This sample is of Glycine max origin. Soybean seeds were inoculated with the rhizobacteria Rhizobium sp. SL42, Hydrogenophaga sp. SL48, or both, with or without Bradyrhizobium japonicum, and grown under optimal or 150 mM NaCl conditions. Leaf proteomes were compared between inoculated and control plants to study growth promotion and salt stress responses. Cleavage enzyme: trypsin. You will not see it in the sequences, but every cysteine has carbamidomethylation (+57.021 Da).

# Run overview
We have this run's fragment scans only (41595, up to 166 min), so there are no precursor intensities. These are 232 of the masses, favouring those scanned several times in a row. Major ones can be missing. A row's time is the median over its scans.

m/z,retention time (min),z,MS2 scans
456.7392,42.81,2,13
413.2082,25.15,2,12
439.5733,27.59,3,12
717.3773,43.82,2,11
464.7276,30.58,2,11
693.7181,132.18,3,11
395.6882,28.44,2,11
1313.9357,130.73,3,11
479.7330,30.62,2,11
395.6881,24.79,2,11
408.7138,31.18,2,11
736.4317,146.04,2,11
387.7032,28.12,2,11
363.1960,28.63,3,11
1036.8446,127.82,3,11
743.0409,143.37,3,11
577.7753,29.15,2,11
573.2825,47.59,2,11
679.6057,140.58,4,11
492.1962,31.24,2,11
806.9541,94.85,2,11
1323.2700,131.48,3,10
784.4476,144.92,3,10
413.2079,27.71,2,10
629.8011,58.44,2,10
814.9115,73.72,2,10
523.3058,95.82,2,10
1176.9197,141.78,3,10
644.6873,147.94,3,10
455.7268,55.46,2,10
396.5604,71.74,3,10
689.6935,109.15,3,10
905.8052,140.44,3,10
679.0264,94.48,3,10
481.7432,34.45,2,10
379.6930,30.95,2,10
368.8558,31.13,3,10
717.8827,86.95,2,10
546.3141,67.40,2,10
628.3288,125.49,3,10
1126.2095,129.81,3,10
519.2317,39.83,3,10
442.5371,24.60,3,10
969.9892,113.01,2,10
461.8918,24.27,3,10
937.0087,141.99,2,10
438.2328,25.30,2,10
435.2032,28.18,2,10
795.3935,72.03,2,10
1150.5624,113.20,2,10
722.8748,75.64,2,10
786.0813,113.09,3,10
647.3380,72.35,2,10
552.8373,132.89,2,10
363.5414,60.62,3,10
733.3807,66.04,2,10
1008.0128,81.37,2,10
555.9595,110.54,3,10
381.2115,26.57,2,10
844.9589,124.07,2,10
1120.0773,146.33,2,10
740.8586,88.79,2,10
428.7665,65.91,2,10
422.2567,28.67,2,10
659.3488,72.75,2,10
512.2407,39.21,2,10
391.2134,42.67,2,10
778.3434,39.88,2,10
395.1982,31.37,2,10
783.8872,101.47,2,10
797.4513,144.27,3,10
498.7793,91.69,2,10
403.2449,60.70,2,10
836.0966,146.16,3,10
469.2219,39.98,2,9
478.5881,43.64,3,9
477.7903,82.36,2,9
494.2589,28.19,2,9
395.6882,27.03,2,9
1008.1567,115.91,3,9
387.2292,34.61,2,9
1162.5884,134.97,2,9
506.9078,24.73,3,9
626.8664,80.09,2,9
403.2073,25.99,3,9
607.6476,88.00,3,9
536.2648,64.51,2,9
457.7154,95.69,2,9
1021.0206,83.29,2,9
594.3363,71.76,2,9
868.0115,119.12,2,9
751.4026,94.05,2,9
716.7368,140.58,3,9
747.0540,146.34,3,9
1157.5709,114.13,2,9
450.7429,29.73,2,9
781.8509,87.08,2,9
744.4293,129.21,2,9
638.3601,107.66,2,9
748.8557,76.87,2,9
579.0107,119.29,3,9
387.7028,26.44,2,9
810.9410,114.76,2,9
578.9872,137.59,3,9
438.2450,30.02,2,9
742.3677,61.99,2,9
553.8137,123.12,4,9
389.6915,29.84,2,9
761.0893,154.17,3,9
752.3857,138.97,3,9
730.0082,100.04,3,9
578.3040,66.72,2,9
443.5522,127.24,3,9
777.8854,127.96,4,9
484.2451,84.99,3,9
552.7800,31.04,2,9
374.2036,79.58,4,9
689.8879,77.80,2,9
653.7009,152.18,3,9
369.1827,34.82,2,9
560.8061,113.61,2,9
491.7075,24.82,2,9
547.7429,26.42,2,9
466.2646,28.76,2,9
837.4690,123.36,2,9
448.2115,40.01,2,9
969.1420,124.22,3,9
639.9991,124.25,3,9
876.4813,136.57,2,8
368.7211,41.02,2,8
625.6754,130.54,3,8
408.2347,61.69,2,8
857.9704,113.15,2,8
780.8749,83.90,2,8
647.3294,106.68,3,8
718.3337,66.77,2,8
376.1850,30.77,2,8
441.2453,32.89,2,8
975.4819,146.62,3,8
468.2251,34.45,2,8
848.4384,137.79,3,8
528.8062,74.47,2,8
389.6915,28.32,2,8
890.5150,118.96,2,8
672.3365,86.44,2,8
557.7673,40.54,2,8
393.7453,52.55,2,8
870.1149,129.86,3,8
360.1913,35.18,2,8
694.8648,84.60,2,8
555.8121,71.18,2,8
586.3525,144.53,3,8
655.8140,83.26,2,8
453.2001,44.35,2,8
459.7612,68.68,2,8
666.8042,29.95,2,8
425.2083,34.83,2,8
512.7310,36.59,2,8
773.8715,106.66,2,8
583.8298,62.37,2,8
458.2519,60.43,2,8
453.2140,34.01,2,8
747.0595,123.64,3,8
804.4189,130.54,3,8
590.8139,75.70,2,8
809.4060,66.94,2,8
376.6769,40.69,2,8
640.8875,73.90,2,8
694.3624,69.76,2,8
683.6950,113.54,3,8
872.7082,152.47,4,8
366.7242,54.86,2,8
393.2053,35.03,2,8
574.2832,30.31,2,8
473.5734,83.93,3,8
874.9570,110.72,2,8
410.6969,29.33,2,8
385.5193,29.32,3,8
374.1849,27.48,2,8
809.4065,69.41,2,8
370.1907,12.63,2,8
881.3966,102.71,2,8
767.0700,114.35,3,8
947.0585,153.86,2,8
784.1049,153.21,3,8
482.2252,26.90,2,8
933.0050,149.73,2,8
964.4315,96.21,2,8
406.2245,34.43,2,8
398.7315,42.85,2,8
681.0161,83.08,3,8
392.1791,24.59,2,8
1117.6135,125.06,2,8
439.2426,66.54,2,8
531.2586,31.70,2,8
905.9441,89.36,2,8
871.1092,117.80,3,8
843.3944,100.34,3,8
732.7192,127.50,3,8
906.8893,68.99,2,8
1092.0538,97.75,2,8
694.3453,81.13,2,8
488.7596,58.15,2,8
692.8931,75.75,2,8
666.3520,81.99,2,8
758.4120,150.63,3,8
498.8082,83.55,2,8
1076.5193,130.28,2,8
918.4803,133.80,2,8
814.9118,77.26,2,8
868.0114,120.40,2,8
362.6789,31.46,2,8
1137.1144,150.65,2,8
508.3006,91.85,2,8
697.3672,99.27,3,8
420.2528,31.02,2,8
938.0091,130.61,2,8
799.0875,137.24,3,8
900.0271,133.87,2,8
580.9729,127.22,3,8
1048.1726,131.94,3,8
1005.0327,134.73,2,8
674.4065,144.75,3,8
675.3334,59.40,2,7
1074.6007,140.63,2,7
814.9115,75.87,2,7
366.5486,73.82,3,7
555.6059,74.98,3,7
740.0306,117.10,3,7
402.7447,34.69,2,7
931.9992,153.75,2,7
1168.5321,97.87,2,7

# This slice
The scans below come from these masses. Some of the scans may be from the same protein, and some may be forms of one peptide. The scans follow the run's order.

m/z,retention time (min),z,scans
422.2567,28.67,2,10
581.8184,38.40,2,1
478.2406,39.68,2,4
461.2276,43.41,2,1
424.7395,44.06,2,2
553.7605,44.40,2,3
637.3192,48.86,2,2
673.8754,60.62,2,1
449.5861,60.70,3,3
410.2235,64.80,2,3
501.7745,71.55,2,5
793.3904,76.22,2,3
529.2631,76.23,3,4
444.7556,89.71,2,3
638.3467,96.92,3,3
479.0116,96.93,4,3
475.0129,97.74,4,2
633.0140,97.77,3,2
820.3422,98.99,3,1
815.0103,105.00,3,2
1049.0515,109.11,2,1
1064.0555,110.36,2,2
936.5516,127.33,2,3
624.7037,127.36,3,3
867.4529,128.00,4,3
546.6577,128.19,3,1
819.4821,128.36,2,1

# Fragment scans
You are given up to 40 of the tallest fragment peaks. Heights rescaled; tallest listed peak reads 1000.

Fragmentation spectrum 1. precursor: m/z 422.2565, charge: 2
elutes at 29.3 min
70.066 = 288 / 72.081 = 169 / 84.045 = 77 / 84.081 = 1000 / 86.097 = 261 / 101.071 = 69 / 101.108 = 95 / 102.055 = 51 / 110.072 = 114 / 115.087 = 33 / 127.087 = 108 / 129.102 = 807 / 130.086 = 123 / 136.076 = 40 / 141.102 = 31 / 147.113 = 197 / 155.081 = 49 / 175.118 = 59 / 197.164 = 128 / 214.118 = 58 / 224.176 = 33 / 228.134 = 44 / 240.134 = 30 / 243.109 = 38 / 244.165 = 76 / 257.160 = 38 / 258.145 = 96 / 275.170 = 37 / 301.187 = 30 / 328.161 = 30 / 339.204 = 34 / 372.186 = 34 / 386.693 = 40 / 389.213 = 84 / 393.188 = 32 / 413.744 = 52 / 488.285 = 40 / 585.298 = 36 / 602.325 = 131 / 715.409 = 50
Rank 1: KINVNQK (confidence 0.99)
Ions assigned: 84.081 -> imm. K-17, 129.102 -> y1-18, 86.097 -> imm. L/I, 147.113 -> y1, 72.081 -> imm. V, 602.325 -> y5, 130.086 -> y1-17, 258.145 -> y2-17, 101.108 -> a1, 389.213 -> y3, 84.045 -> imm. Q-17, 101.071 -> imm. Q, 413.744 -> p-17(2+), 715.409 -> y6, 488.285 -> y4, 257.160 -> y2-18, 275.170 -> y2, 585.298 -> y5-17, 339.204 -> b3-17, 372.186 -> y3-17, 224.176 -> b2-18, 328.161 -> int NVN

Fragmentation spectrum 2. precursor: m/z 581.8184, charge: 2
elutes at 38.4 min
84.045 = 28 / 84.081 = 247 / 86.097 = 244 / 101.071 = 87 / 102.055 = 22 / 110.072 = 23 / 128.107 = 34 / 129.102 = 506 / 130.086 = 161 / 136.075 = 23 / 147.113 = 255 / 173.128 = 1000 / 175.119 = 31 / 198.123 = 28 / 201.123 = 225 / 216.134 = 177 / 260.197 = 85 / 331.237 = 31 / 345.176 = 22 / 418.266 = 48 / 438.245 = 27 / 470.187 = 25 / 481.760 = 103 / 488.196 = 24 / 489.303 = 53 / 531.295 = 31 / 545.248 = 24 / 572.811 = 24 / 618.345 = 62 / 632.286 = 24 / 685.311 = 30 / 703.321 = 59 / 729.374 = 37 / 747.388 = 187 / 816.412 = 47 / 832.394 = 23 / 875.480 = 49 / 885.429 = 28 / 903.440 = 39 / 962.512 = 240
Rank 1: TVSKEEASAIK (confidence 0.99)
Ions assigned: 173.128 -> a2, 129.102 -> y1-18, 147.113 -> y1, 84.081 -> imm. K-17, 86.097 -> imm. L/I, 962.512 -> y9, 201.123 -> b2, 747.388 -> y7, 216.134 -> int SK, 130.086 -> y1-17, 481.760 -> y9(2+), 260.197 -> y2, 618.345 -> y6, 489.303 -> y5, 875.480 -> y8, 418.266 -> y4, 903.440 -> b9, 729.374 -> y7-18, 331.237 -> y3, 531.295 -> y10(2+), 885.429 -> b9-18, 198.123 -> int SK-18, 84.045 -> imm. E-18, 438.245 -> y8(2+), 572.811 -> p-18(2+), 102.055 -> imm. E, 345.176 -> int SKE

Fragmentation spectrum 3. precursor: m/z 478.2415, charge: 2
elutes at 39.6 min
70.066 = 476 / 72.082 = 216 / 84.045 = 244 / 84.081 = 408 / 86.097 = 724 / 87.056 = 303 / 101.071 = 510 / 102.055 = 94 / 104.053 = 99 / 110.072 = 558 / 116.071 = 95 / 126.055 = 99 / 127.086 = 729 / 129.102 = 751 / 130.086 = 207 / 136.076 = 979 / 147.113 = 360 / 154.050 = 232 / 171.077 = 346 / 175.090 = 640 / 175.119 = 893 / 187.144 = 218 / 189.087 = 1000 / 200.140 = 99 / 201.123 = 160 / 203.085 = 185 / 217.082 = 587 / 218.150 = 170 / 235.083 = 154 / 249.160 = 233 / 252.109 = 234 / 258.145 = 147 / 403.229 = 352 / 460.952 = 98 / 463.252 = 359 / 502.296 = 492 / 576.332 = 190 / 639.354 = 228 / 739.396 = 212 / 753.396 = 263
Rank 1: AMNHVIDR (confidence 0.90); alternatively SEYISTQK (confidence 0.05)
The evidence is split between these peptides.
Ions assigned for the first candidate: 175.119 -> y1, 86.097 -> imm. L/I, 175.090 -> a2, 110.072 -> imm. H, 502.296 -> y4, 403.229 -> y3, 87.056 -> imm. N, 753.396 -> y6, 639.354 -> y5, 72.082 -> imm. V, 203.085 -> b2, 104.053 -> imm. M

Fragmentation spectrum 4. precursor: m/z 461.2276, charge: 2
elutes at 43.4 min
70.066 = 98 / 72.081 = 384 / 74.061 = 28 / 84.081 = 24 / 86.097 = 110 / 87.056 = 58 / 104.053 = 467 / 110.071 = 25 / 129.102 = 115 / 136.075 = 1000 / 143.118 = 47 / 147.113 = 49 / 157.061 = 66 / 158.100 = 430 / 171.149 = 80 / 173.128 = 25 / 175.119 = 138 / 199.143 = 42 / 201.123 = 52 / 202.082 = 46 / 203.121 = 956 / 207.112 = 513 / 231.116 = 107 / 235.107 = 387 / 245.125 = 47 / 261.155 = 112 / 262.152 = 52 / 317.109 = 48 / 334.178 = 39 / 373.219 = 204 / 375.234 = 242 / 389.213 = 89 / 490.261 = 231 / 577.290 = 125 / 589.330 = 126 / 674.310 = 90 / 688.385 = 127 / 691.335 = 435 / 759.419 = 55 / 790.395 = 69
Rank 1: MVNSDLSR (confidence 0.99)
Ions assigned: 203.121 -> a2, 104.053 -> imm. M, 691.335 -> y6, 72.081 -> imm. V, 375.234 -> y3, 490.261 -> y4, 175.119 -> y1, 577.290 -> y5, 86.097 -> imm. L/I, 231.116 -> b2, 674.310 -> y6-17, 87.056 -> imm. N, 201.123 -> int LS, 262.152 -> y2, 317.109 -> int NSD, 245.125 -> y2-17, 202.082 -> int NS, 173.128 -> int LS-28

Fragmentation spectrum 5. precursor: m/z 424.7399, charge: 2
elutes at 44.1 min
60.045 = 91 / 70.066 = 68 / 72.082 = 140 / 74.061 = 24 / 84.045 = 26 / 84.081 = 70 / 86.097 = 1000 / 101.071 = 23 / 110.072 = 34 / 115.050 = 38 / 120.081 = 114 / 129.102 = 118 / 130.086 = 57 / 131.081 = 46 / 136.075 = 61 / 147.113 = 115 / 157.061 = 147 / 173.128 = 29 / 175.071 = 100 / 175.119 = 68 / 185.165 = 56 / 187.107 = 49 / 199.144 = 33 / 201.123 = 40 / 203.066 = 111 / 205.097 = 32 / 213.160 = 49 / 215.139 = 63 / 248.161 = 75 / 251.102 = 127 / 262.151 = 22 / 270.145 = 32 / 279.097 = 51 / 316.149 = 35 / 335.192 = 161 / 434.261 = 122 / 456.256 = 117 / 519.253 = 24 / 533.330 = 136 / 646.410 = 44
Rank 1: SDIVVSTK (confidence 0.99)
Ions assigned: 86.097 -> imm. L/I, 335.192 -> y3, 72.082 -> imm. V, 533.330 -> y5, 434.261 -> y4, 129.102 -> y1-18, 147.113 -> y1, 203.066 -> b2, 175.071 -> a2, 60.045 -> a1, 248.161 -> y2, 84.081 -> imm. K-17, 130.086 -> y1-17, 185.165 -> int IV-28, 187.107 -> int VS, 213.160 -> int IV, 646.410 -> y6, 316.149 -> b3, 199.144 -> int VV, 74.061 -> imm. T

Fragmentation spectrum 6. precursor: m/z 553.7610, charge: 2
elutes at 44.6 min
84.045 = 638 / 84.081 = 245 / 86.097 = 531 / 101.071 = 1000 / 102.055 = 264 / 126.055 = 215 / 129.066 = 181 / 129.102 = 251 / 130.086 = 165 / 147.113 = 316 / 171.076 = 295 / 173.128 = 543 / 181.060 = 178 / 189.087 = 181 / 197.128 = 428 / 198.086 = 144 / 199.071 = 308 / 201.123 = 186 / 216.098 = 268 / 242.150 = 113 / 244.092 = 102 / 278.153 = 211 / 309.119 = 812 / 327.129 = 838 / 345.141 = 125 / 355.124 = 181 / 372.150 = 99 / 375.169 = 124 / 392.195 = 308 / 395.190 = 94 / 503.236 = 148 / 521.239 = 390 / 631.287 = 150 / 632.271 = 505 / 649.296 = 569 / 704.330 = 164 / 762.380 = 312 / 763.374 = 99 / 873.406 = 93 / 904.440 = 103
Rank 1: ESQIQENMK (confidence 0.99)
Ions assigned: 101.071 -> imm. Q, 327.129 -> b3-18, 84.045 -> imm. E-18, 649.296 -> y5, 86.097 -> imm. L/I, 632.271 -> y5-17, 521.239 -> y4, 147.113 -> y1, 762.380 -> y6, 199.071 -> b2-18, 392.195 -> y3, 216.098 -> int SQ, 102.055 -> a1, 129.102 -> y1-18, 84.081 -> imm. K-17, 278.153 -> y2, 189.087 -> a2, 130.086 -> y1-17, 631.287 -> y5-18, 198.086 -> int SQ-18, 345.141 -> b3, 375.169 -> y3-17, 242.150 -> int QI, 244.092 -> int EN, 372.150 -> int QEN, 873.406 -> y7-17

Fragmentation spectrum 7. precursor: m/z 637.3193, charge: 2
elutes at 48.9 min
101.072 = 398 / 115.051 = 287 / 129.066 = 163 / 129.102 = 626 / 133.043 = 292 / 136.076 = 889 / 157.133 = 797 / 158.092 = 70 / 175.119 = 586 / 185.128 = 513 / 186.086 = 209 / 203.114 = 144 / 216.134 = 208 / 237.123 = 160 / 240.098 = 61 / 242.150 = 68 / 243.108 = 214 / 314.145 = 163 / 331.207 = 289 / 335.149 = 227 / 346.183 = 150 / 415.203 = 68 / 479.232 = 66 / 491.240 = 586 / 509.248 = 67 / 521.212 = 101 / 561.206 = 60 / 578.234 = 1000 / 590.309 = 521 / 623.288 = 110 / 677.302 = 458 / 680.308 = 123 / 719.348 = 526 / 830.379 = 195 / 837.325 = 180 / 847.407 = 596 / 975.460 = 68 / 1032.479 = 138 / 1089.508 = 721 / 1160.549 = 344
Rank 1: IAGGQQEVCGVR (confidence 0.99)
Ions assigned: 157.133 -> a2, 1089.508 -> y10, 847.407 -> y7, 175.119 -> y1, 491.240 -> y4, 719.348 -> y6, 590.309 -> y5, 185.128 -> b2, 101.072 -> imm. Q, 1160.549 -> y11, 133.043 -> imm. C(cam), 331.207 -> y3, 115.051 -> int GG, 243.108 -> int GGQ, 186.086 -> int GQ, 830.379 -> y7-17, 129.066 -> int AG, 314.145 -> int GQQ, 1032.479 -> y9, 158.092 -> y1-17, 975.460 -> y8, 242.150 -> b3, 415.203 -> y7-18(2+), 479.232 -> y8-18(2+)

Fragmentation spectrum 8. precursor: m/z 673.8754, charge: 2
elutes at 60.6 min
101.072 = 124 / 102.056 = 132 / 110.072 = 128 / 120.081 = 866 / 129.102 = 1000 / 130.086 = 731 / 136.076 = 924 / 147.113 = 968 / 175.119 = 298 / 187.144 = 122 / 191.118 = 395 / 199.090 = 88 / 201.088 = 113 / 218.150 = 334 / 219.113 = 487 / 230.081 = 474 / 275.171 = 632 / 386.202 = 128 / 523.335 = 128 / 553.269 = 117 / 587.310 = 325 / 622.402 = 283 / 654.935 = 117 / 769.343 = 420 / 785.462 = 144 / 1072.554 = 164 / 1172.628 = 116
Rank 1: RGPLVVYGTEGAK (confidence 0.99)
Ions assigned: 129.102 -> y1-18, 147.113 -> y1, 136.076 -> imm. Y, 130.086 -> y1-17, 275.171 -> y3, 218.150 -> y2, 587.310 -> y12-17(2+), 622.402 -> b6, 785.462 -> b7, 102.056 -> imm. E, 386.202 -> y4-18, 523.335 -> b5, 1172.628 -> y12-18

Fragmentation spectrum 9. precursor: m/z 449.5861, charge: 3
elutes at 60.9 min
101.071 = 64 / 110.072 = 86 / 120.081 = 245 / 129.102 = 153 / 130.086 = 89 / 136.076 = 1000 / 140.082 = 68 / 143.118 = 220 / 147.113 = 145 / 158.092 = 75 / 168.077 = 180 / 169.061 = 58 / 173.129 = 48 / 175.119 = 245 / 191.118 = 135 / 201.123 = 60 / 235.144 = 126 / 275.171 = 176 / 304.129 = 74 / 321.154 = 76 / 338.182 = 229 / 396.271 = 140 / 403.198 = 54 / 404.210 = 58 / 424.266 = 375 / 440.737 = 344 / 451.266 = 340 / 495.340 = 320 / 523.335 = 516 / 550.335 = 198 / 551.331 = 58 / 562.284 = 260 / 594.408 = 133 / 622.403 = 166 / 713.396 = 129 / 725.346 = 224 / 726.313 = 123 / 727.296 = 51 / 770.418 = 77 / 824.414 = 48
The same neutral mass as scan 8, in a different charge state and at about the same time. Recurring here: that scan's b5, b6, y1 and y3.
Rank 1: RGPLVVYGTEGAK (confidence 0.99)
Ions assigned: 136.076 -> imm. Y, 523.335 -> b5, 424.266 -> b4, 495.340 -> a5, 562.284 -> y6, 725.346 -> y7, 275.171 -> y3, 622.403 -> b6, 129.102 -> y1-18, 147.113 -> y1, 396.271 -> a4, 594.408 -> a6, 130.086 -> y1-17, 201.123 -> y2-17, 404.210 -> y4, 824.414 -> y8
Looks chimeric with: QGYVIYR/2 at m/z 449.74, with 175.119 -> y1, 338.182 -> y2, 451.266 -> y3, 550.335 -> y4, 713.396 -> y5, 770.418 -> y6

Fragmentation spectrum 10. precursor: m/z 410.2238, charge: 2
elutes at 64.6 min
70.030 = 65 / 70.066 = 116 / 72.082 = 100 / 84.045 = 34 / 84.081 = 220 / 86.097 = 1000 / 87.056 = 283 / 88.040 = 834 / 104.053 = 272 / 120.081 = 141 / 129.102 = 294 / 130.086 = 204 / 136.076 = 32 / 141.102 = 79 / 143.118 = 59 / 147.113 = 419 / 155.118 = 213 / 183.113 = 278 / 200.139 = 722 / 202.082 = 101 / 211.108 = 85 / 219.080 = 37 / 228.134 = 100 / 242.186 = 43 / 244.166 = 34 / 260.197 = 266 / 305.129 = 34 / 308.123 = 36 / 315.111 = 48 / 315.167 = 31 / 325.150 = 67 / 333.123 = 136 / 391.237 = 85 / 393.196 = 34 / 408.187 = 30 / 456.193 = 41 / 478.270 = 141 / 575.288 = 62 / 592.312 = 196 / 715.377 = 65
Rank 1: NLNSMLK (confidence 0.99)
Ions assigned: 86.097 -> imm. L/I, 200.139 -> a2, 147.113 -> y1, 129.102 -> y1-18, 87.056 -> a1, 104.053 -> imm. M, 260.197 -> y2, 84.081 -> imm. K-17, 130.086 -> y1-17, 592.312 -> y5, 478.270 -> y4, 333.123 -> int NSM, 202.082 -> int NS, 228.134 -> b2, 211.108 -> b2-17, 391.237 -> y3, 325.150 -> b3-17, 575.288 -> y5-17, 315.111 -> int NSM-18, 242.186 -> y2-18, 219.080 -> int SM, 315.167 -> int LNS

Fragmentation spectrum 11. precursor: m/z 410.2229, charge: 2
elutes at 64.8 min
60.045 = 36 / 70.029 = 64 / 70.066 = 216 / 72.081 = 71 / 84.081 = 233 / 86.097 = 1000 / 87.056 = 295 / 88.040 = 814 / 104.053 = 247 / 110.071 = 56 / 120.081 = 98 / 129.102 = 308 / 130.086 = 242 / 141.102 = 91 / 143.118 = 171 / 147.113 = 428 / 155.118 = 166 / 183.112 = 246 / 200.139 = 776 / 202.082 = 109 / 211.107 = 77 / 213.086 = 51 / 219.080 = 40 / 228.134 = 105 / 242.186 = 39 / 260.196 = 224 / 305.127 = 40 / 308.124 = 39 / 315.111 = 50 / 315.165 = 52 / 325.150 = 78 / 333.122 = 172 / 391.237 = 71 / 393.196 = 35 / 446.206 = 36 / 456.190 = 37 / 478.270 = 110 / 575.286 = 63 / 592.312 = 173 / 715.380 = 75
Same precursor as scan 10 and at about the same time. The peaks in common include that scan's b2, y1, y2, y3, y4 and y5.
Rank 1: NLNSMLK (confidence 0.99)
Ions assigned: 86.097 -> imm. L/I, 200.139 -> a2, 147.113 -> y1, 129.102 -> y1-18, 87.056 -> a1, 104.053 -> imm. M, 130.086 -> y1-17, 84.081 -> imm. K-17, 260.196 -> y2, 592.312 -> y5, 333.122 -> int NSM, 478.270 -> y4, 202.082 -> int NS, 228.134 -> b2, 325.150 -> b3-17, 211.107 -> b2-17, 391.237 -> y3, 575.286 -> y5-17, 315.165 -> int LNS, 315.111 -> int NSM-18, 219.080 -> int SM, 242.186 -> y2-18, 60.045 -> imm. S, 446.206 -> int LNSM

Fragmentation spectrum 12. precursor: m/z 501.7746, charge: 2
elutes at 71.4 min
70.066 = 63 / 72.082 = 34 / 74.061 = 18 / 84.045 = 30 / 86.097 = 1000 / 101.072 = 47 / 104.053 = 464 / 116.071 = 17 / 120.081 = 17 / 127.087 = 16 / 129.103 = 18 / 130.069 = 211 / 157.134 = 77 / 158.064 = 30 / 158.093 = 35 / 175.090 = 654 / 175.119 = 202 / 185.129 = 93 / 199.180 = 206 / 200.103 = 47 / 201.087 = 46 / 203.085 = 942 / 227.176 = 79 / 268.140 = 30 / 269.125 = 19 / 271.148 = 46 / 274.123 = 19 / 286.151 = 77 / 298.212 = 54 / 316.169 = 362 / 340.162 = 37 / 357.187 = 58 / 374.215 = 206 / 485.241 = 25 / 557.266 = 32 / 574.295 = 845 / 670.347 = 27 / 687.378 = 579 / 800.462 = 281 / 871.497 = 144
Rank 1: MALLAEAQR (confidence 0.99)
Ions assigned: 86.097 -> imm. L/I, 203.085 -> b2, 574.295 -> y5, 175.090 -> a2, 687.378 -> y6, 104.053 -> imm. M, 316.169 -> b3, 800.462 -> y7, 374.215 -> y3, 199.180 -> int LL-28, 175.119 -> y1, 871.497 -> y8, 185.129 -> int AL, 227.176 -> int LL, 157.134 -> int AL-28, 286.151 -> y2-17, 357.187 -> y3-17, 298.212 -> int ALL, 200.103 -> int AQ, 101.072 -> imm. Q, 201.087 -> int AE, 158.093 -> y1-17, 557.266 -> y5-17, 84.045 -> imm. E-18, 670.347 -> y6-17, 485.241 -> y4-18

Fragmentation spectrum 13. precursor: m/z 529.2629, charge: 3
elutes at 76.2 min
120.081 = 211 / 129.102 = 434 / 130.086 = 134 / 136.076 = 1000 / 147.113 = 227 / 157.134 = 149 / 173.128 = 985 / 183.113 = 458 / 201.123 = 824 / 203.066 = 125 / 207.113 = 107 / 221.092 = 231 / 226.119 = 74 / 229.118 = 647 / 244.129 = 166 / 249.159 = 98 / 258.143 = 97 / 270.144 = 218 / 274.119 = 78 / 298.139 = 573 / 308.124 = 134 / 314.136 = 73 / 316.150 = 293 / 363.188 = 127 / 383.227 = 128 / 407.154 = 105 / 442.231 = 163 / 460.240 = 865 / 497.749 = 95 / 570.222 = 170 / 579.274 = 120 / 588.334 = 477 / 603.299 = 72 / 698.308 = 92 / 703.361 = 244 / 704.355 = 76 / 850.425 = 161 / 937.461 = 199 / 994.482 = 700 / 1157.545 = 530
Rank 1: LDSIYGSFDKPSEK (confidence 0.99)
Ions assigned: 136.076 -> imm. Y, 460.240 -> y4, 201.123 -> a2, 994.482 -> y9, 229.118 -> b2, 298.139 -> b3-18, 1157.545 -> y10, 588.334 -> y5, 129.102 -> y1-18, 316.150 -> b3, 703.361 -> y6, 221.092 -> int YG, 147.113 -> y1, 120.081 -> imm. F, 937.461 -> y8, 244.129 -> int DK, 442.231 -> y4-18, 850.425 -> y7, 130.086 -> y1-17, 308.124 -> int YGS, 363.188 -> y3, 203.066 -> int DS, 579.274 -> y10(2+), 407.154 -> int GSFD, 258.143 -> y2-18, 497.749 -> y9(2+), 314.136 -> int PSE, 603.299 -> b11-18(2+)

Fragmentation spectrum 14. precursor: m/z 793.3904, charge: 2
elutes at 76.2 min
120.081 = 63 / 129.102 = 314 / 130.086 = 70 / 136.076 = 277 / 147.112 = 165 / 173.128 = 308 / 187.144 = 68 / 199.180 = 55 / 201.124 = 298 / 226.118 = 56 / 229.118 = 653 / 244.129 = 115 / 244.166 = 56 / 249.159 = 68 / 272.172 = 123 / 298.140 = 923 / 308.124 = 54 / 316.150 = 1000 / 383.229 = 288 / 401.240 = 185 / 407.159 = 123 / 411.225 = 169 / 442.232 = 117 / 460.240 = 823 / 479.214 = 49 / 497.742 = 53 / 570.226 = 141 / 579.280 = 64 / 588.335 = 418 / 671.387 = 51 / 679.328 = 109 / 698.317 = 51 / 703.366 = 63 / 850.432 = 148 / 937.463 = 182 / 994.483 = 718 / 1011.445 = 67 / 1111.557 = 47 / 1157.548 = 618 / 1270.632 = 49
Same neutral mass as scan 13, at another charge and at about the same time. Shared peaks include that scan's y5, y6, y7, y8, y9, y9(2+), y10 and y10(2+).
Rank 1: LDSIYGSFDKPSEK (confidence 0.99)
Ions assigned: 316.150 -> b3, 298.140 -> b3-18, 460.240 -> y4, 994.483 -> y9, 229.118 -> b2, 1157.548 -> y10, 588.335 -> y5, 129.102 -> y1-18, 201.124 -> a2, 136.076 -> imm. Y, 937.463 -> y8, 411.225 -> b4-18, 147.112 -> y1, 850.432 -> y7, 407.159 -> int GSFD, 442.232 -> y4-18, 244.129 -> int DK, 130.086 -> y1-17, 579.280 -> y10(2+), 120.081 -> imm. F, 703.366 -> y6, 308.124 -> int YGS, 497.742 -> y9(2+), 479.214 -> int DSIY, 1270.632 -> y11

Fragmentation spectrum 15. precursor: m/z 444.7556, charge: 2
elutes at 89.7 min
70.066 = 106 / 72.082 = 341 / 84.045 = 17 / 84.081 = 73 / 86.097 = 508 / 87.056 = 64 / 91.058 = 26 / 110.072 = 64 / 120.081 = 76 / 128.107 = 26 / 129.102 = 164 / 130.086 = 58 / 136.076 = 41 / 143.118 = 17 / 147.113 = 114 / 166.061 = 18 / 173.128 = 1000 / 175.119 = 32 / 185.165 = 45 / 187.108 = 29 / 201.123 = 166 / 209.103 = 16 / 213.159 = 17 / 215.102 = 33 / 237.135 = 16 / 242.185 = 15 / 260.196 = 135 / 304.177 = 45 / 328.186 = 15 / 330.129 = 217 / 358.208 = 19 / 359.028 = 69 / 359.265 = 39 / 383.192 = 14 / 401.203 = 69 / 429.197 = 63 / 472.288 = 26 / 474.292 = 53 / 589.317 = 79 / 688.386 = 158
Rank 1: SLVDDVLK (confidence 0.99)
Ions assigned: 173.128 -> a2, 86.097 -> imm. L/I, 72.082 -> imm. V, 330.129 -> int VDD, 201.123 -> b2, 129.102 -> y1-18, 688.386 -> y6, 260.196 -> y2, 147.113 -> y1, 589.317 -> y5, 84.081 -> imm. K-17, 429.197 -> int VDDV, 130.086 -> y1-17, 474.292 -> y4, 185.165 -> int LV-28, 359.265 -> y3, 215.102 -> int VD, 187.108 -> int VD-28, 213.159 -> int LV, 242.185 -> y2-18, 328.186 -> int LVD

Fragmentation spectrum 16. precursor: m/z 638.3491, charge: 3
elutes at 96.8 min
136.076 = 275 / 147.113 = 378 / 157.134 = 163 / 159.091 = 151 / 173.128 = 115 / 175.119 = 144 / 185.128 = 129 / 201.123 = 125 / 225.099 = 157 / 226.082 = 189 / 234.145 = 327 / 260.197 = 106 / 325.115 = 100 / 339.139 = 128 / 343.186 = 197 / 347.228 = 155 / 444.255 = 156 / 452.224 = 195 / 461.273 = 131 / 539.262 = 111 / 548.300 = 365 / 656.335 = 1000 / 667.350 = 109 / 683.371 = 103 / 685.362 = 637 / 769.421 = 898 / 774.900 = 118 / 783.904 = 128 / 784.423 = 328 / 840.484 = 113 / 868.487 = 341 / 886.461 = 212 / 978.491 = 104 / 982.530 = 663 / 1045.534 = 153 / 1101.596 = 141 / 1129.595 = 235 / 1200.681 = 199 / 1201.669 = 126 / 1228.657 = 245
Rank 1: SSIRPDIVNFVHSNISK (confidence 0.99)
Ions assigned: 656.335 -> b6, 769.421 -> b7, 982.530 -> b9, 685.362 -> y6, 147.113 -> y1, 548.300 -> y5, 868.487 -> b8, 784.423 -> y7, 234.145 -> y2, 1228.657 -> b11, 1129.595 -> b10, 343.186 -> y6(2+), 452.224 -> int HSNI, 225.099 -> int HS, 444.255 -> b4, 347.228 -> y3, 1045.534 -> y9, 1101.596 -> a10, 461.273 -> y4, 783.904 -> b14(2+), 339.139 -> int HSN, 201.123 -> int SI, 774.900 -> b14-18(2+), 173.128 -> int SI-28, 667.350 -> y6-18, 683.371 -> b12(2+)

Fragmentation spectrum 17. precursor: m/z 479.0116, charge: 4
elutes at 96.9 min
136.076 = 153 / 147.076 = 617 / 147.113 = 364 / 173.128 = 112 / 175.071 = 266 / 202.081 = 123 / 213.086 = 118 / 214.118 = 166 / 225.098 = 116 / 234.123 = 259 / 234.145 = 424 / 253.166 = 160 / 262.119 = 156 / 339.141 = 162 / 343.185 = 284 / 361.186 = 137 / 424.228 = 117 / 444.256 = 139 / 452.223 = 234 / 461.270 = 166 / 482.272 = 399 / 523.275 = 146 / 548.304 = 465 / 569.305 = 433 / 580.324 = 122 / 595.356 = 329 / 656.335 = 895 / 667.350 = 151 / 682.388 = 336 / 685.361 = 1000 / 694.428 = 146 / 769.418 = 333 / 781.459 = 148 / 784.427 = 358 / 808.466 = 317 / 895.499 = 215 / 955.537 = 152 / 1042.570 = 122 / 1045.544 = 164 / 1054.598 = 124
Same neutral mass as scan 16, at another charge and at about the same time. Shared peaks include scan 16's y1, y2, y4, y5, y6, y6(2+), y7 and y9.
Rank 1: SSIRPDIVNFVHSNISK (confidence 0.99)
Ions assigned: 685.361 -> y6, 656.335 -> b6, 147.076 -> a2, 548.304 -> y5, 234.145 -> y2, 482.272 -> int IRPD, 147.113 -> y1, 784.427 -> y7, 769.418 -> b7, 343.185 -> y6(2+), 175.071 -> b2, 234.123 -> int NF-28, 452.223 -> int HSNI, 461.270 -> y4, 214.118 -> b4-17(2+), 1045.544 -> y9, 339.141 -> int HSN, 262.119 -> int NF, 667.350 -> y6-18, 523.275 -> y9(2+), 444.256 -> b4, 361.186 -> int VNF, 202.081 -> int SN, 580.324 -> y15(3+), 213.086 -> int PD, 225.098 -> int HS

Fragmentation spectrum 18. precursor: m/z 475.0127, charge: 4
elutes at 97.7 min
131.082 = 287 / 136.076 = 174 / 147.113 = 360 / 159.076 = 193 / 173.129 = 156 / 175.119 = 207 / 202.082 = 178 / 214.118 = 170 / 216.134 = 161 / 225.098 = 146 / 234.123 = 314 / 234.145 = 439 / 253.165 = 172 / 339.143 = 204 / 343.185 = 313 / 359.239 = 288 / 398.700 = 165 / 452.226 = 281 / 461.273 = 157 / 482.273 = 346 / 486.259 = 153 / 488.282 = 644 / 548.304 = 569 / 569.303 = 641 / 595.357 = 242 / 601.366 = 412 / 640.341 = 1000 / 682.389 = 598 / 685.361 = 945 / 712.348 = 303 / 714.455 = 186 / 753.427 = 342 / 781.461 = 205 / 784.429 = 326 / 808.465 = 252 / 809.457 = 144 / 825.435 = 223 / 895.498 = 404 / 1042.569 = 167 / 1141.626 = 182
Rank 1: ASIRPDIVNFVHSNISK (confidence 0.99)
Ions assigned: 640.341 -> b6, 685.361 -> y6, 548.304 -> y5, 234.145 -> y2, 147.113 -> y1, 482.273 -> int IRPD, 753.427 -> b7, 784.429 -> y7, 343.185 -> y6(2+), 131.082 -> a2, 452.226 -> int HSNI, 339.143 -> int HSN, 159.076 -> b2, 202.082 -> int SN, 214.118 -> int VN, 216.134 -> y2-18, 461.273 -> y4, 225.098 -> int HS
Looks chimeric with: KVEEPELLEAIR/3 at m/z 475.94, with 175.119 -> y1, 359.239 -> y3, 486.259 -> b4, 488.282 -> y4, 601.366 -> y5, 712.348 -> b6, 714.455 -> y6, 825.435 -> b7

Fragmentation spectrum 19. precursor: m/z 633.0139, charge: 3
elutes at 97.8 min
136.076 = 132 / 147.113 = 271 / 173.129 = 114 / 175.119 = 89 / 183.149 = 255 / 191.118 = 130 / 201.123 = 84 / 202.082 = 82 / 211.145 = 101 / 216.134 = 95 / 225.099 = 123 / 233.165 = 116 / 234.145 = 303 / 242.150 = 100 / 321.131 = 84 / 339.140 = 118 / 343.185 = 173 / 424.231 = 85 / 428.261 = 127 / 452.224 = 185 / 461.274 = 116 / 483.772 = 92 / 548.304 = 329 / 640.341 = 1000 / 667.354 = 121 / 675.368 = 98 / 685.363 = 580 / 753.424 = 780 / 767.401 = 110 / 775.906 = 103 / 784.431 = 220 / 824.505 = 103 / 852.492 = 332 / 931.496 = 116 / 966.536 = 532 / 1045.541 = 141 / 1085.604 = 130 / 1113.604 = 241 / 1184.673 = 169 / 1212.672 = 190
Same neutral mass as scan 18, in a different charge state and at about the same time. The peaks in common include scan 18's b7, y1, y2, y4, y5, y6, y6(2+) and y7.
Rank 1: ASIRPDIVNFVHSNISK (confidence 0.99)
Ions assigned: 640.341 -> b6, 753.424 -> b7, 685.363 -> y6, 966.536 -> b9, 852.492 -> b8, 548.304 -> y5, 234.145 -> y2, 147.113 -> y1, 1113.604 -> b10, 784.431 -> y7, 1212.672 -> b11, 452.224 -> int HSNI, 343.185 -> y6(2+), 1184.673 -> a11, 1045.541 -> y9, 1085.604 -> a10, 428.261 -> b4, 225.099 -> int HS, 667.354 -> y6-18, 339.140 -> int HSN, 461.274 -> y4, 931.496 -> y8, 173.129 -> int SI-28, 767.401 -> y7-17, 775.906 -> b14(2+), 675.368 -> b12(2+), 216.134 -> y2-18, 483.772 -> b9(2+), 201.123 -> int SI, 321.131 -> int HSN-18, 202.082 -> int SN

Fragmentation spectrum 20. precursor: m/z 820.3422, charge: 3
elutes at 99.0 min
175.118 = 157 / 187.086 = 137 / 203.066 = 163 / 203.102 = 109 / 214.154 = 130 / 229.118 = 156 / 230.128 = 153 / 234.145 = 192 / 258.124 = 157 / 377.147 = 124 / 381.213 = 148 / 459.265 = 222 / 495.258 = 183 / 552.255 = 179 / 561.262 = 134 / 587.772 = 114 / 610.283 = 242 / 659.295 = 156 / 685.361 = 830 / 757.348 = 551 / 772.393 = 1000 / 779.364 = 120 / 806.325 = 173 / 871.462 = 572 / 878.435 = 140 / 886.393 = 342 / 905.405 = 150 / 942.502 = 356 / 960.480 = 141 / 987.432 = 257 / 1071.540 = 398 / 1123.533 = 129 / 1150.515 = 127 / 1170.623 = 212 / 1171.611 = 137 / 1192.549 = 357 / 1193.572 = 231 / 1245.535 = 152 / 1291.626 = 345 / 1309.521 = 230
Rank 1: AWYHTM(ox)VSDSDYTEFDNFSK (confidence 0.99)
Ions assigned: 757.348 -> y6, 886.393 -> y7, 987.432 -> y8, 610.283 -> y5, 1309.521 -> b11, 234.145 -> y2, 495.258 -> y4, 806.325 -> b6, 258.124 -> b2, 659.295 -> b5, 230.128 -> a2, 905.405 -> b7, 381.213 -> y3, 1150.515 -> y9, 377.147 -> int FDN

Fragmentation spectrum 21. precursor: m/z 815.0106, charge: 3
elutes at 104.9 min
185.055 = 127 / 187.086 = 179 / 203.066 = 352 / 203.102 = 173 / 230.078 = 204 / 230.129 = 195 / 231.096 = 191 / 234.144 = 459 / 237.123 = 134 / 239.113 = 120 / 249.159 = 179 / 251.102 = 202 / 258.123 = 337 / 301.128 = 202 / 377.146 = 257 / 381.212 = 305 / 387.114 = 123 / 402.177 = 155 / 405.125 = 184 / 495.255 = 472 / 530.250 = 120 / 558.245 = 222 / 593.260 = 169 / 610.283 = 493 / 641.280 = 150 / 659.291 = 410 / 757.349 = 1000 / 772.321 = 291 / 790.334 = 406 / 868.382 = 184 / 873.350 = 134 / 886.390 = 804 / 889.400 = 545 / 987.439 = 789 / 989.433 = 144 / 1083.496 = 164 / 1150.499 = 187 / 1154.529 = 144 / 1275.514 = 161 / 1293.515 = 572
Relative to scan 20, the neutral mass is about 15.99 Da lighter. The peaks in common include that scan's y2, y3, y4, y5, y6, y7, y8 and y9. Shifted by that mass: scan 20's b6 to 790.334, b7 to 889.400, b11 to 1293.515.
Rank 1: AWYHTMVSDSDYTEFDNFSK (confidence 0.99)
Ions assigned: 757.349 -> y6, 886.390 -> y7, 987.439 -> y8, 1293.515 -> b11, 889.400 -> b7, 610.283 -> y5, 495.255 -> y4, 234.144 -> y2, 659.291 -> b5, 790.334 -> b6, 203.066 -> int SD, 258.123 -> b2, 381.212 -> y3, 772.321 -> b6-18, 377.146 -> int FDN, 558.245 -> b4, 230.078 -> int DN, 301.128 -> int YH, 230.129 -> a2, 231.096 -> int TE, 1150.499 -> y9, 868.382 -> y7-18, 405.125 -> int SDSD, 203.102 -> int TE-28, 593.260 -> y5-17, 1275.514 -> b11-18, 402.177 -> int YHT, 641.280 -> b5-18, 185.055 -> int SD-18, 239.113 -> int HT, 530.250 -> a4

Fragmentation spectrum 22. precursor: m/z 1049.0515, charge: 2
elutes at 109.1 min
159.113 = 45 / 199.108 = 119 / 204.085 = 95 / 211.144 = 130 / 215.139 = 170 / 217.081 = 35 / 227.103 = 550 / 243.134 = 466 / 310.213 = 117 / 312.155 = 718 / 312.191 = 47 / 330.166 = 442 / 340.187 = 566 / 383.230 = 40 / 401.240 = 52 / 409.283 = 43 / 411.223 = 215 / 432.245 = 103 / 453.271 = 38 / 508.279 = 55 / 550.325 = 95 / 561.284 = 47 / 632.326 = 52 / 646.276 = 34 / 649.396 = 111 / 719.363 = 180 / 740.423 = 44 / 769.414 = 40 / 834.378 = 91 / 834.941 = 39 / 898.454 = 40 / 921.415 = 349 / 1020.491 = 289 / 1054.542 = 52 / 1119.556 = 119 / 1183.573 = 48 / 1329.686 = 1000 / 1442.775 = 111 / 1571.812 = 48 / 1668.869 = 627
Rank 1: IESVPELPLVVSDSAEGVEK (confidence 0.99)
Ions assigned: 1329.686 -> y13, 312.155 -> b3-18, 1668.869 -> y16, 340.187 -> int PEL, 227.103 -> int PE, 243.134 -> b2, 330.166 -> b3, 921.415 -> y9, 1020.491 -> y10, 411.223 -> b4-18, 719.363 -> y7, 215.139 -> a2, 211.144 -> int LP, 199.108 -> int PE-28, 1119.556 -> y11, 310.213 -> int PLV, 1442.775 -> y14, 649.396 -> int PELPLV, 432.245 -> y4, 550.325 -> int PELPL, 834.378 -> y8, 508.279 -> b5-18, 632.326 -> y6, 1571.812 -> y15, 561.284 -> y5, 409.283 -> int PLVV, 834.941 -> y16(2+), 453.271 -> int ELPL, 217.081 -> int ES

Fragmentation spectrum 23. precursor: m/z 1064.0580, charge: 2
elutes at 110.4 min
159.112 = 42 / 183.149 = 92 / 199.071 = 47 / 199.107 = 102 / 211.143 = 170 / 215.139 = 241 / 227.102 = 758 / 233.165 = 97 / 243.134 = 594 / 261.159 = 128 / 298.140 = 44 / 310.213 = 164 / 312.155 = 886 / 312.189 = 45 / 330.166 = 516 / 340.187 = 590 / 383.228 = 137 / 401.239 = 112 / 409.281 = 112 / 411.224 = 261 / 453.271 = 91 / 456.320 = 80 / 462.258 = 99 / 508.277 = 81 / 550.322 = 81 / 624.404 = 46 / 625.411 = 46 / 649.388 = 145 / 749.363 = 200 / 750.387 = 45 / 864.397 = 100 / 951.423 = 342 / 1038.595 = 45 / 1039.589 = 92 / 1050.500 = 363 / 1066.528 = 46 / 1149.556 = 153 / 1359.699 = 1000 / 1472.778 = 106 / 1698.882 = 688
Rank 1: IESVPELPLVVSDSAESVEK (confidence 0.99)
Ions assigned: 1359.699 -> y13, 312.155 -> b3-18, 227.102 -> int PE, 1698.882 -> y16, 243.134 -> b2, 340.187 -> int PEL, 330.166 -> b3, 1050.500 -> y10, 951.423 -> y9, 411.224 -> b4-18, 215.139 -> a2, 749.363 -> y7, 211.143 -> int LP, 310.213 -> int PLV, 1149.556 -> y11, 649.388 -> int PELPLV, 409.281 -> int PLVV, 1472.778 -> y14, 199.107 -> int PE-28, 864.397 -> y8, 462.258 -> y4, 183.149 -> int LP-28, 453.271 -> int ELPL, 508.277 -> b5-18, 550.322 -> int PELPL

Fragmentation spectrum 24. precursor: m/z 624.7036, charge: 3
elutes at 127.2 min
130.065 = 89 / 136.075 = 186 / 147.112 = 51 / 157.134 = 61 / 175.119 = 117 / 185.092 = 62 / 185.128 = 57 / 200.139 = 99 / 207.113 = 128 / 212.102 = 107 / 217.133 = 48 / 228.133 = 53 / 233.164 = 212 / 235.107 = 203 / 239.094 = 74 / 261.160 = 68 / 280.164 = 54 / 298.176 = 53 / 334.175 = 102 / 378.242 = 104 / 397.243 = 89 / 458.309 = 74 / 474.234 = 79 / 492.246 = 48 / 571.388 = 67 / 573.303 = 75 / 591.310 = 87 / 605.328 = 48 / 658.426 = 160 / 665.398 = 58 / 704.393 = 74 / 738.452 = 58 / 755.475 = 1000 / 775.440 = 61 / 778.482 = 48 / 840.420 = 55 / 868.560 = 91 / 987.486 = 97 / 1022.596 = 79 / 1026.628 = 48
Rank 1: YAVVSAIAASAIPSLVLAR (confidence 0.99)
Ions assigned: 755.475 -> y7, 235.107 -> b2, 136.075 -> imm. Y, 658.426 -> y6, 207.113 -> a2, 175.119 -> y1, 378.242 -> y7(2+), 334.175 -> b3, 868.560 -> y8, 397.243 -> int PSLV, 591.310 -> b6, 573.303 -> b6-18, 458.309 -> y4, 704.393 -> b7, 571.388 -> y5, 185.092 -> int PS, 775.440 -> b8, 157.134 -> int AI-28, 738.452 -> y7-17, 185.128 -> int AI, 280.164 -> int IPS-18, 298.176 -> int IPS, 1026.628 -> y10

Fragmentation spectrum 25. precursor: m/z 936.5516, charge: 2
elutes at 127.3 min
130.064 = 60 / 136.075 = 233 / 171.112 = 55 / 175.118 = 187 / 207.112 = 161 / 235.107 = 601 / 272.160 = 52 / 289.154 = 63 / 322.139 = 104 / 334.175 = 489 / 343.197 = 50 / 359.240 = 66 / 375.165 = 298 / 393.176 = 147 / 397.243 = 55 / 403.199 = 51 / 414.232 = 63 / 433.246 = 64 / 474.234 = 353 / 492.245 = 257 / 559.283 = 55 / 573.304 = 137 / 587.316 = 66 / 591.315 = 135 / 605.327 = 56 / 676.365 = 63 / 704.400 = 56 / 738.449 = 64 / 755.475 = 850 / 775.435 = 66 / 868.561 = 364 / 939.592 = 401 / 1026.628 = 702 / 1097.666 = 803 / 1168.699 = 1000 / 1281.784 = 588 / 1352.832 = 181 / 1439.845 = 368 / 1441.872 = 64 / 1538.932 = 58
The same neutral mass as scan 24, at another charge and at about the same time. The peaks in common include that scan's b3, b6, b7, b8, y1, y7, y8 and y10.
Rank 1: YAVVSAIAASAIPSLVLAR (confidence 0.99)
Ions assigned: 1168.699 -> y12, 755.475 -> y7, 1097.666 -> y11, 1026.628 -> y10, 235.107 -> b2, 1281.784 -> y13, 334.175 -> b3, 939.592 -> y9, 1439.845 -> y15, 868.561 -> y8, 136.075 -> imm. Y, 175.118 -> y1, 1352.832 -> y14, 207.112 -> a2, 573.304 -> b6-18, 591.315 -> b6, 775.435 -> b8, 359.240 -> y3, 738.449 -> y7-17, 433.246 -> b4, 1538.932 -> y16, 704.400 -> b7, 171.112 -> int AV, 397.243 -> int PSLV, 272.160 -> int SAI, 343.197 -> int SAIA

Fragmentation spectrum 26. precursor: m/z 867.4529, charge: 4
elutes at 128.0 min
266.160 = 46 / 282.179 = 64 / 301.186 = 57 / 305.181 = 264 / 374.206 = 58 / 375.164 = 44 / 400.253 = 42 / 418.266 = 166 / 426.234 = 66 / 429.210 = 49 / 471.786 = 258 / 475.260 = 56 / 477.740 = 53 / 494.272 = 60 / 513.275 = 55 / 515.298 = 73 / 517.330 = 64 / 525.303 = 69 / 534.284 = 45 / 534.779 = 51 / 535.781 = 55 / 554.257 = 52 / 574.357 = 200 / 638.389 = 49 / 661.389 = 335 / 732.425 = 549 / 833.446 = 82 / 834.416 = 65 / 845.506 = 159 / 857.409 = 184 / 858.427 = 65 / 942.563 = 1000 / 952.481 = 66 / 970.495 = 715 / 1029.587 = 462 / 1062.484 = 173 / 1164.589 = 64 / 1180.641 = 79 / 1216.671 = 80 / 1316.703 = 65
Rank 1: HKVESEFLPLYTNYGTGLTTWSPLASGVLTGK (confidence 0.99)
Ions assigned: 942.563 -> y10, 970.495 -> b8, 732.425 -> y8, 1029.587 -> y11, 661.389 -> y7, 305.181 -> y3, 471.786 -> y10(2+), 574.357 -> y6, 857.409 -> b7, 418.266 -> y4, 845.506 -> y9, 1180.641 -> b10, 515.298 -> y11(2+), 525.303 -> int PLASGV, 426.234 -> int PLASG, 952.481 -> b8-18, 1316.703 -> y13, 517.330 -> y5, 282.179 -> int PLA, 494.272 -> b4, 374.206 -> int PLY, 429.210 -> b7(2+), 266.160 -> b2, 534.284 -> b9(2+), 375.164 -> int TWS, 400.253 -> y4-18

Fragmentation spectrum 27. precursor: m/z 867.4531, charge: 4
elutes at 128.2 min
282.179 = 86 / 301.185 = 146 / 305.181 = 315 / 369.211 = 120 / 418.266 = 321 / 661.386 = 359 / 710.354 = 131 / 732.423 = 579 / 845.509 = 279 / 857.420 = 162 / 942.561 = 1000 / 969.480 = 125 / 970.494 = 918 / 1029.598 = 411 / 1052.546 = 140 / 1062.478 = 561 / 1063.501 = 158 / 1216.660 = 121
The same precursor as scan 26 and at about the same time. Recurring here: that scan's b8, y3, y4, y7, y8, y9, y10 and y11.
Rank 1: HKVESEFLPLYTNYGTGLTTWSPLASGVLTGK (confidence 0.90)
Ions assigned: 942.561 -> y10, 970.494 -> b8, 732.423 -> y8, 1029.598 -> y11, 661.386 -> y7, 418.266 -> y4, 305.181 -> y3, 845.509 -> y9, 857.420 -> b7, 710.354 -> b6, 369.211 -> int SPLA, 282.179 -> int PLA

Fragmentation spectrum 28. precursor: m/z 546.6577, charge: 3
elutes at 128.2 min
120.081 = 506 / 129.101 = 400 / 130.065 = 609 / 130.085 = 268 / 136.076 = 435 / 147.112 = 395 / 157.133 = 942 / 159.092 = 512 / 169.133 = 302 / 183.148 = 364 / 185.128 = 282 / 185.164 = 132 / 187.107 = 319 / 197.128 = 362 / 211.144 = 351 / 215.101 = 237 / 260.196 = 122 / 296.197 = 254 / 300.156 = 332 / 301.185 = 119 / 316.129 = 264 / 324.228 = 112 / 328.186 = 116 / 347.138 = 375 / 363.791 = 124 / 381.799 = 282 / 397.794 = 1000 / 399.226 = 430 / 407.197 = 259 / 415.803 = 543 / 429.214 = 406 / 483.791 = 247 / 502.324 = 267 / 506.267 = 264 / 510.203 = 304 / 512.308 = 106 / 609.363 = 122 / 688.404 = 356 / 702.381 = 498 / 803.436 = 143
Rank 1: AIDVIPLLTPVVMEK (confidence 0.99)
Ions assigned: 157.133 -> a2, 702.381 -> y6, 399.226 -> b4, 129.101 -> y1-18, 147.112 -> y1, 300.156 -> b3, 185.128 -> b2, 130.085 -> y1-17, 506.267 -> y4, 407.197 -> y3, 296.197 -> int PVV, 803.436 -> y7, 609.363 -> b6, 328.186 -> int IDV, 324.228 -> int IPL, 512.308 -> b5
Looks chimeric with: M(ox)AQYAEELWELLK/3 at m/z 547.27, with 260.196 -> y2, 347.138 -> b3, 502.324 -> y4, 510.203 -> b4, 688.404 -> y5

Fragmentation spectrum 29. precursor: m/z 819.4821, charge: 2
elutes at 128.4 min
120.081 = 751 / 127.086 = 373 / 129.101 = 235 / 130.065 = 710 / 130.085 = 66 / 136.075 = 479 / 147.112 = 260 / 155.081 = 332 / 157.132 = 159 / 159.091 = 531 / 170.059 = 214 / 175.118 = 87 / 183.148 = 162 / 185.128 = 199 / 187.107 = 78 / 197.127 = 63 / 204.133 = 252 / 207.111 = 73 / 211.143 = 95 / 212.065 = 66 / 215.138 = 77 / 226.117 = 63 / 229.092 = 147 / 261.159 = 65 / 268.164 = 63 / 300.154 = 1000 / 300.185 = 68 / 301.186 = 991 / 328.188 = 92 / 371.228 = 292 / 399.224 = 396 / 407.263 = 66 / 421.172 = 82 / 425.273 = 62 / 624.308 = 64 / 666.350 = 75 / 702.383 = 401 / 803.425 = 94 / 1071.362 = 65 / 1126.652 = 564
The same neutral mass as scan 28, at another charge and at about the same time. The peaks in common include scan 28's b2, b3, b4, y1, y6 and y7.
Rank 1: AIDVIPLLTPVVMEK (confidence 0.99)
Ions assigned: 300.154 -> b3, 1126.652 -> y10, 702.383 -> y6, 399.224 -> b4, 371.228 -> a4, 147.112 -> y1, 129.101 -> y1-18, 185.128 -> b2, 157.132 -> a2, 803.425 -> y7, 130.085 -> y1-17, 425.273 -> int PLLT

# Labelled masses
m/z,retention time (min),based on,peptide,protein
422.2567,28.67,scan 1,KINVNQK,Large ribosomal subunit protein uL4 C-terminal domain-containing protein (I1LZ03)
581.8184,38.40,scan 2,TVSKEEASAIK,Large ribosomal subunit protein uL4 C-terminal domain-containing protein (I1LZ03)
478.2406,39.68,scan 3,AMNHVIDR,Probable voltage-gated potassium channel subunit beta (I1LAJ3)
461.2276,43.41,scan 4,MVNSDLSR,Large ribosomal subunit protein uL4 C-terminal domain-containing protein (I1LZ03)
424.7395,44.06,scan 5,SDIVVSTK,Probable voltage-gated potassium channel subunit beta (I1LAJ3)
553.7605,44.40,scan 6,ESQIQENMK,Probable voltage-gated potassium channel subunit beta (I1LAJ3)
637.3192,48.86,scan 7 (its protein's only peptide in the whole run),IAGGQQEVCGVR,MIR domain-containing protein (C6TNG6) (rests on one peptide)
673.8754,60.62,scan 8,RGPLVVYGTEGAK,Large ribosomal subunit protein uL4 C-terminal domain-containing protein (I1LZ03)
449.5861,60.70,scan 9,RGPLVVYGTEGAK,Large ribosomal subunit protein uL4 C-terminal domain-containing protein (I1LZ03)
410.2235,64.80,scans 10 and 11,NLNSMLK,Large ribosomal subunit protein uL4 C-terminal domain-containing protein (I1LZ03)
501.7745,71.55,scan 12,MALLAEAQR,Large ribosomal subunit protein uL4 C-terminal domain-containing protein (I1LZ03)
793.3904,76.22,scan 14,LDSIYGSFDKPSEK,Large ribosomal subunit protein uL4 C-terminal domain-containing protein (I1LZ03)
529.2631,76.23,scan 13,LDSIYGSFDKPSEK,Large ribosomal subunit protein uL4 C-terminal domain-containing protein (I1LZ03)
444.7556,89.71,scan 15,SLVDDVLK,Probable voltage-gated potassium channel subunit beta (I1LAJ3)
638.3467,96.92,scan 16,SSIRPDIVNFVHSNISK,a variant or close relative of Large ribosomal subunit protein uL4 C-terminal domain-containing protein (I1LZ03)
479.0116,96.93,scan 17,SSIRPDIVNFVHSNISK,a variant or close relative of Large ribosomal subunit protein uL4 C-terminal domain-containing protein (I1LZ03)
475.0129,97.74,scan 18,ASIRPDIVNFVHSNISK,Large ribosomal subunit protein uL4 C-terminal domain-containing protein (I1LZ03)
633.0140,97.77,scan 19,ASIRPDIVNFVHSNISK,Large ribosomal subunit protein uL4 C-terminal domain-containing protein (I1LZ03)
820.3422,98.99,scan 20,AWYHTM(ox)VSDSDYTEFDNFSK,Large ribosomal subunit protein uL4 C-terminal domain-containing protein (I1LZ03)
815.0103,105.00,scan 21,AWYHTMVSDSDYTEFDNFSK,Large ribosomal subunit protein uL4 C-terminal domain-containing protein (I1LZ03)
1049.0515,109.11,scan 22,IESVPELPLVVSDSAEGVEK,Large ribosomal subunit protein uL4 C-terminal domain-containing protein (I1LZ03)
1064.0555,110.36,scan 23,IESVPELPLVVSDSAESVEK,a variant or close relative of Large ribosomal subunit protein uL4 C-terminal domain-containing protein (I1LZ03)
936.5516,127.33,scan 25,YAVVSAIAASAIPSLVLAR,Large ribosomal subunit protein uL4 C-terminal domain-containing protein (I1LZ03)
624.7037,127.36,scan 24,YAVVSAIAASAIPSLVLAR,Large ribosomal subunit protein uL4 C-terminal domain-containing protein (I1LZ03)
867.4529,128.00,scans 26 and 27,HKVESEFLPLYTNYGTGLTTWSPLASGVLTGK,Probable voltage-gated potassium channel subunit beta (I1LAJ3)
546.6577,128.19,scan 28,AIDVIPLLTPVVMEK,Probable voltage-gated potassium channel subunit beta (I1LAJ3)
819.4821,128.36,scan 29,AIDVIPLLTPVVMEK,Probable voltage-gated potassium channel subunit beta (I1LAJ3)

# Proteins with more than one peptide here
- Scans 1, 2, 4, 8, 9, 10, 11, 12, 13, 14, 16, 17, 18, 19, 20, 21, 22, 23, 24 and 25: 13 peptides of Large ribosomal subunit protein uL4 C-terminal domain-containing protein (LOC100779764, I1LZ03) or of its close relatives.
- Scans 3, 5, 6, 15, 26, 27, 28 and 29: 6 peptides of Probable voltage-gated potassium channel subunit beta (LOC100781297, I1LAJ3). These scans cover residues 75-82, 136-143, 187-218, 242-249 and 289-312 of its 328 residues.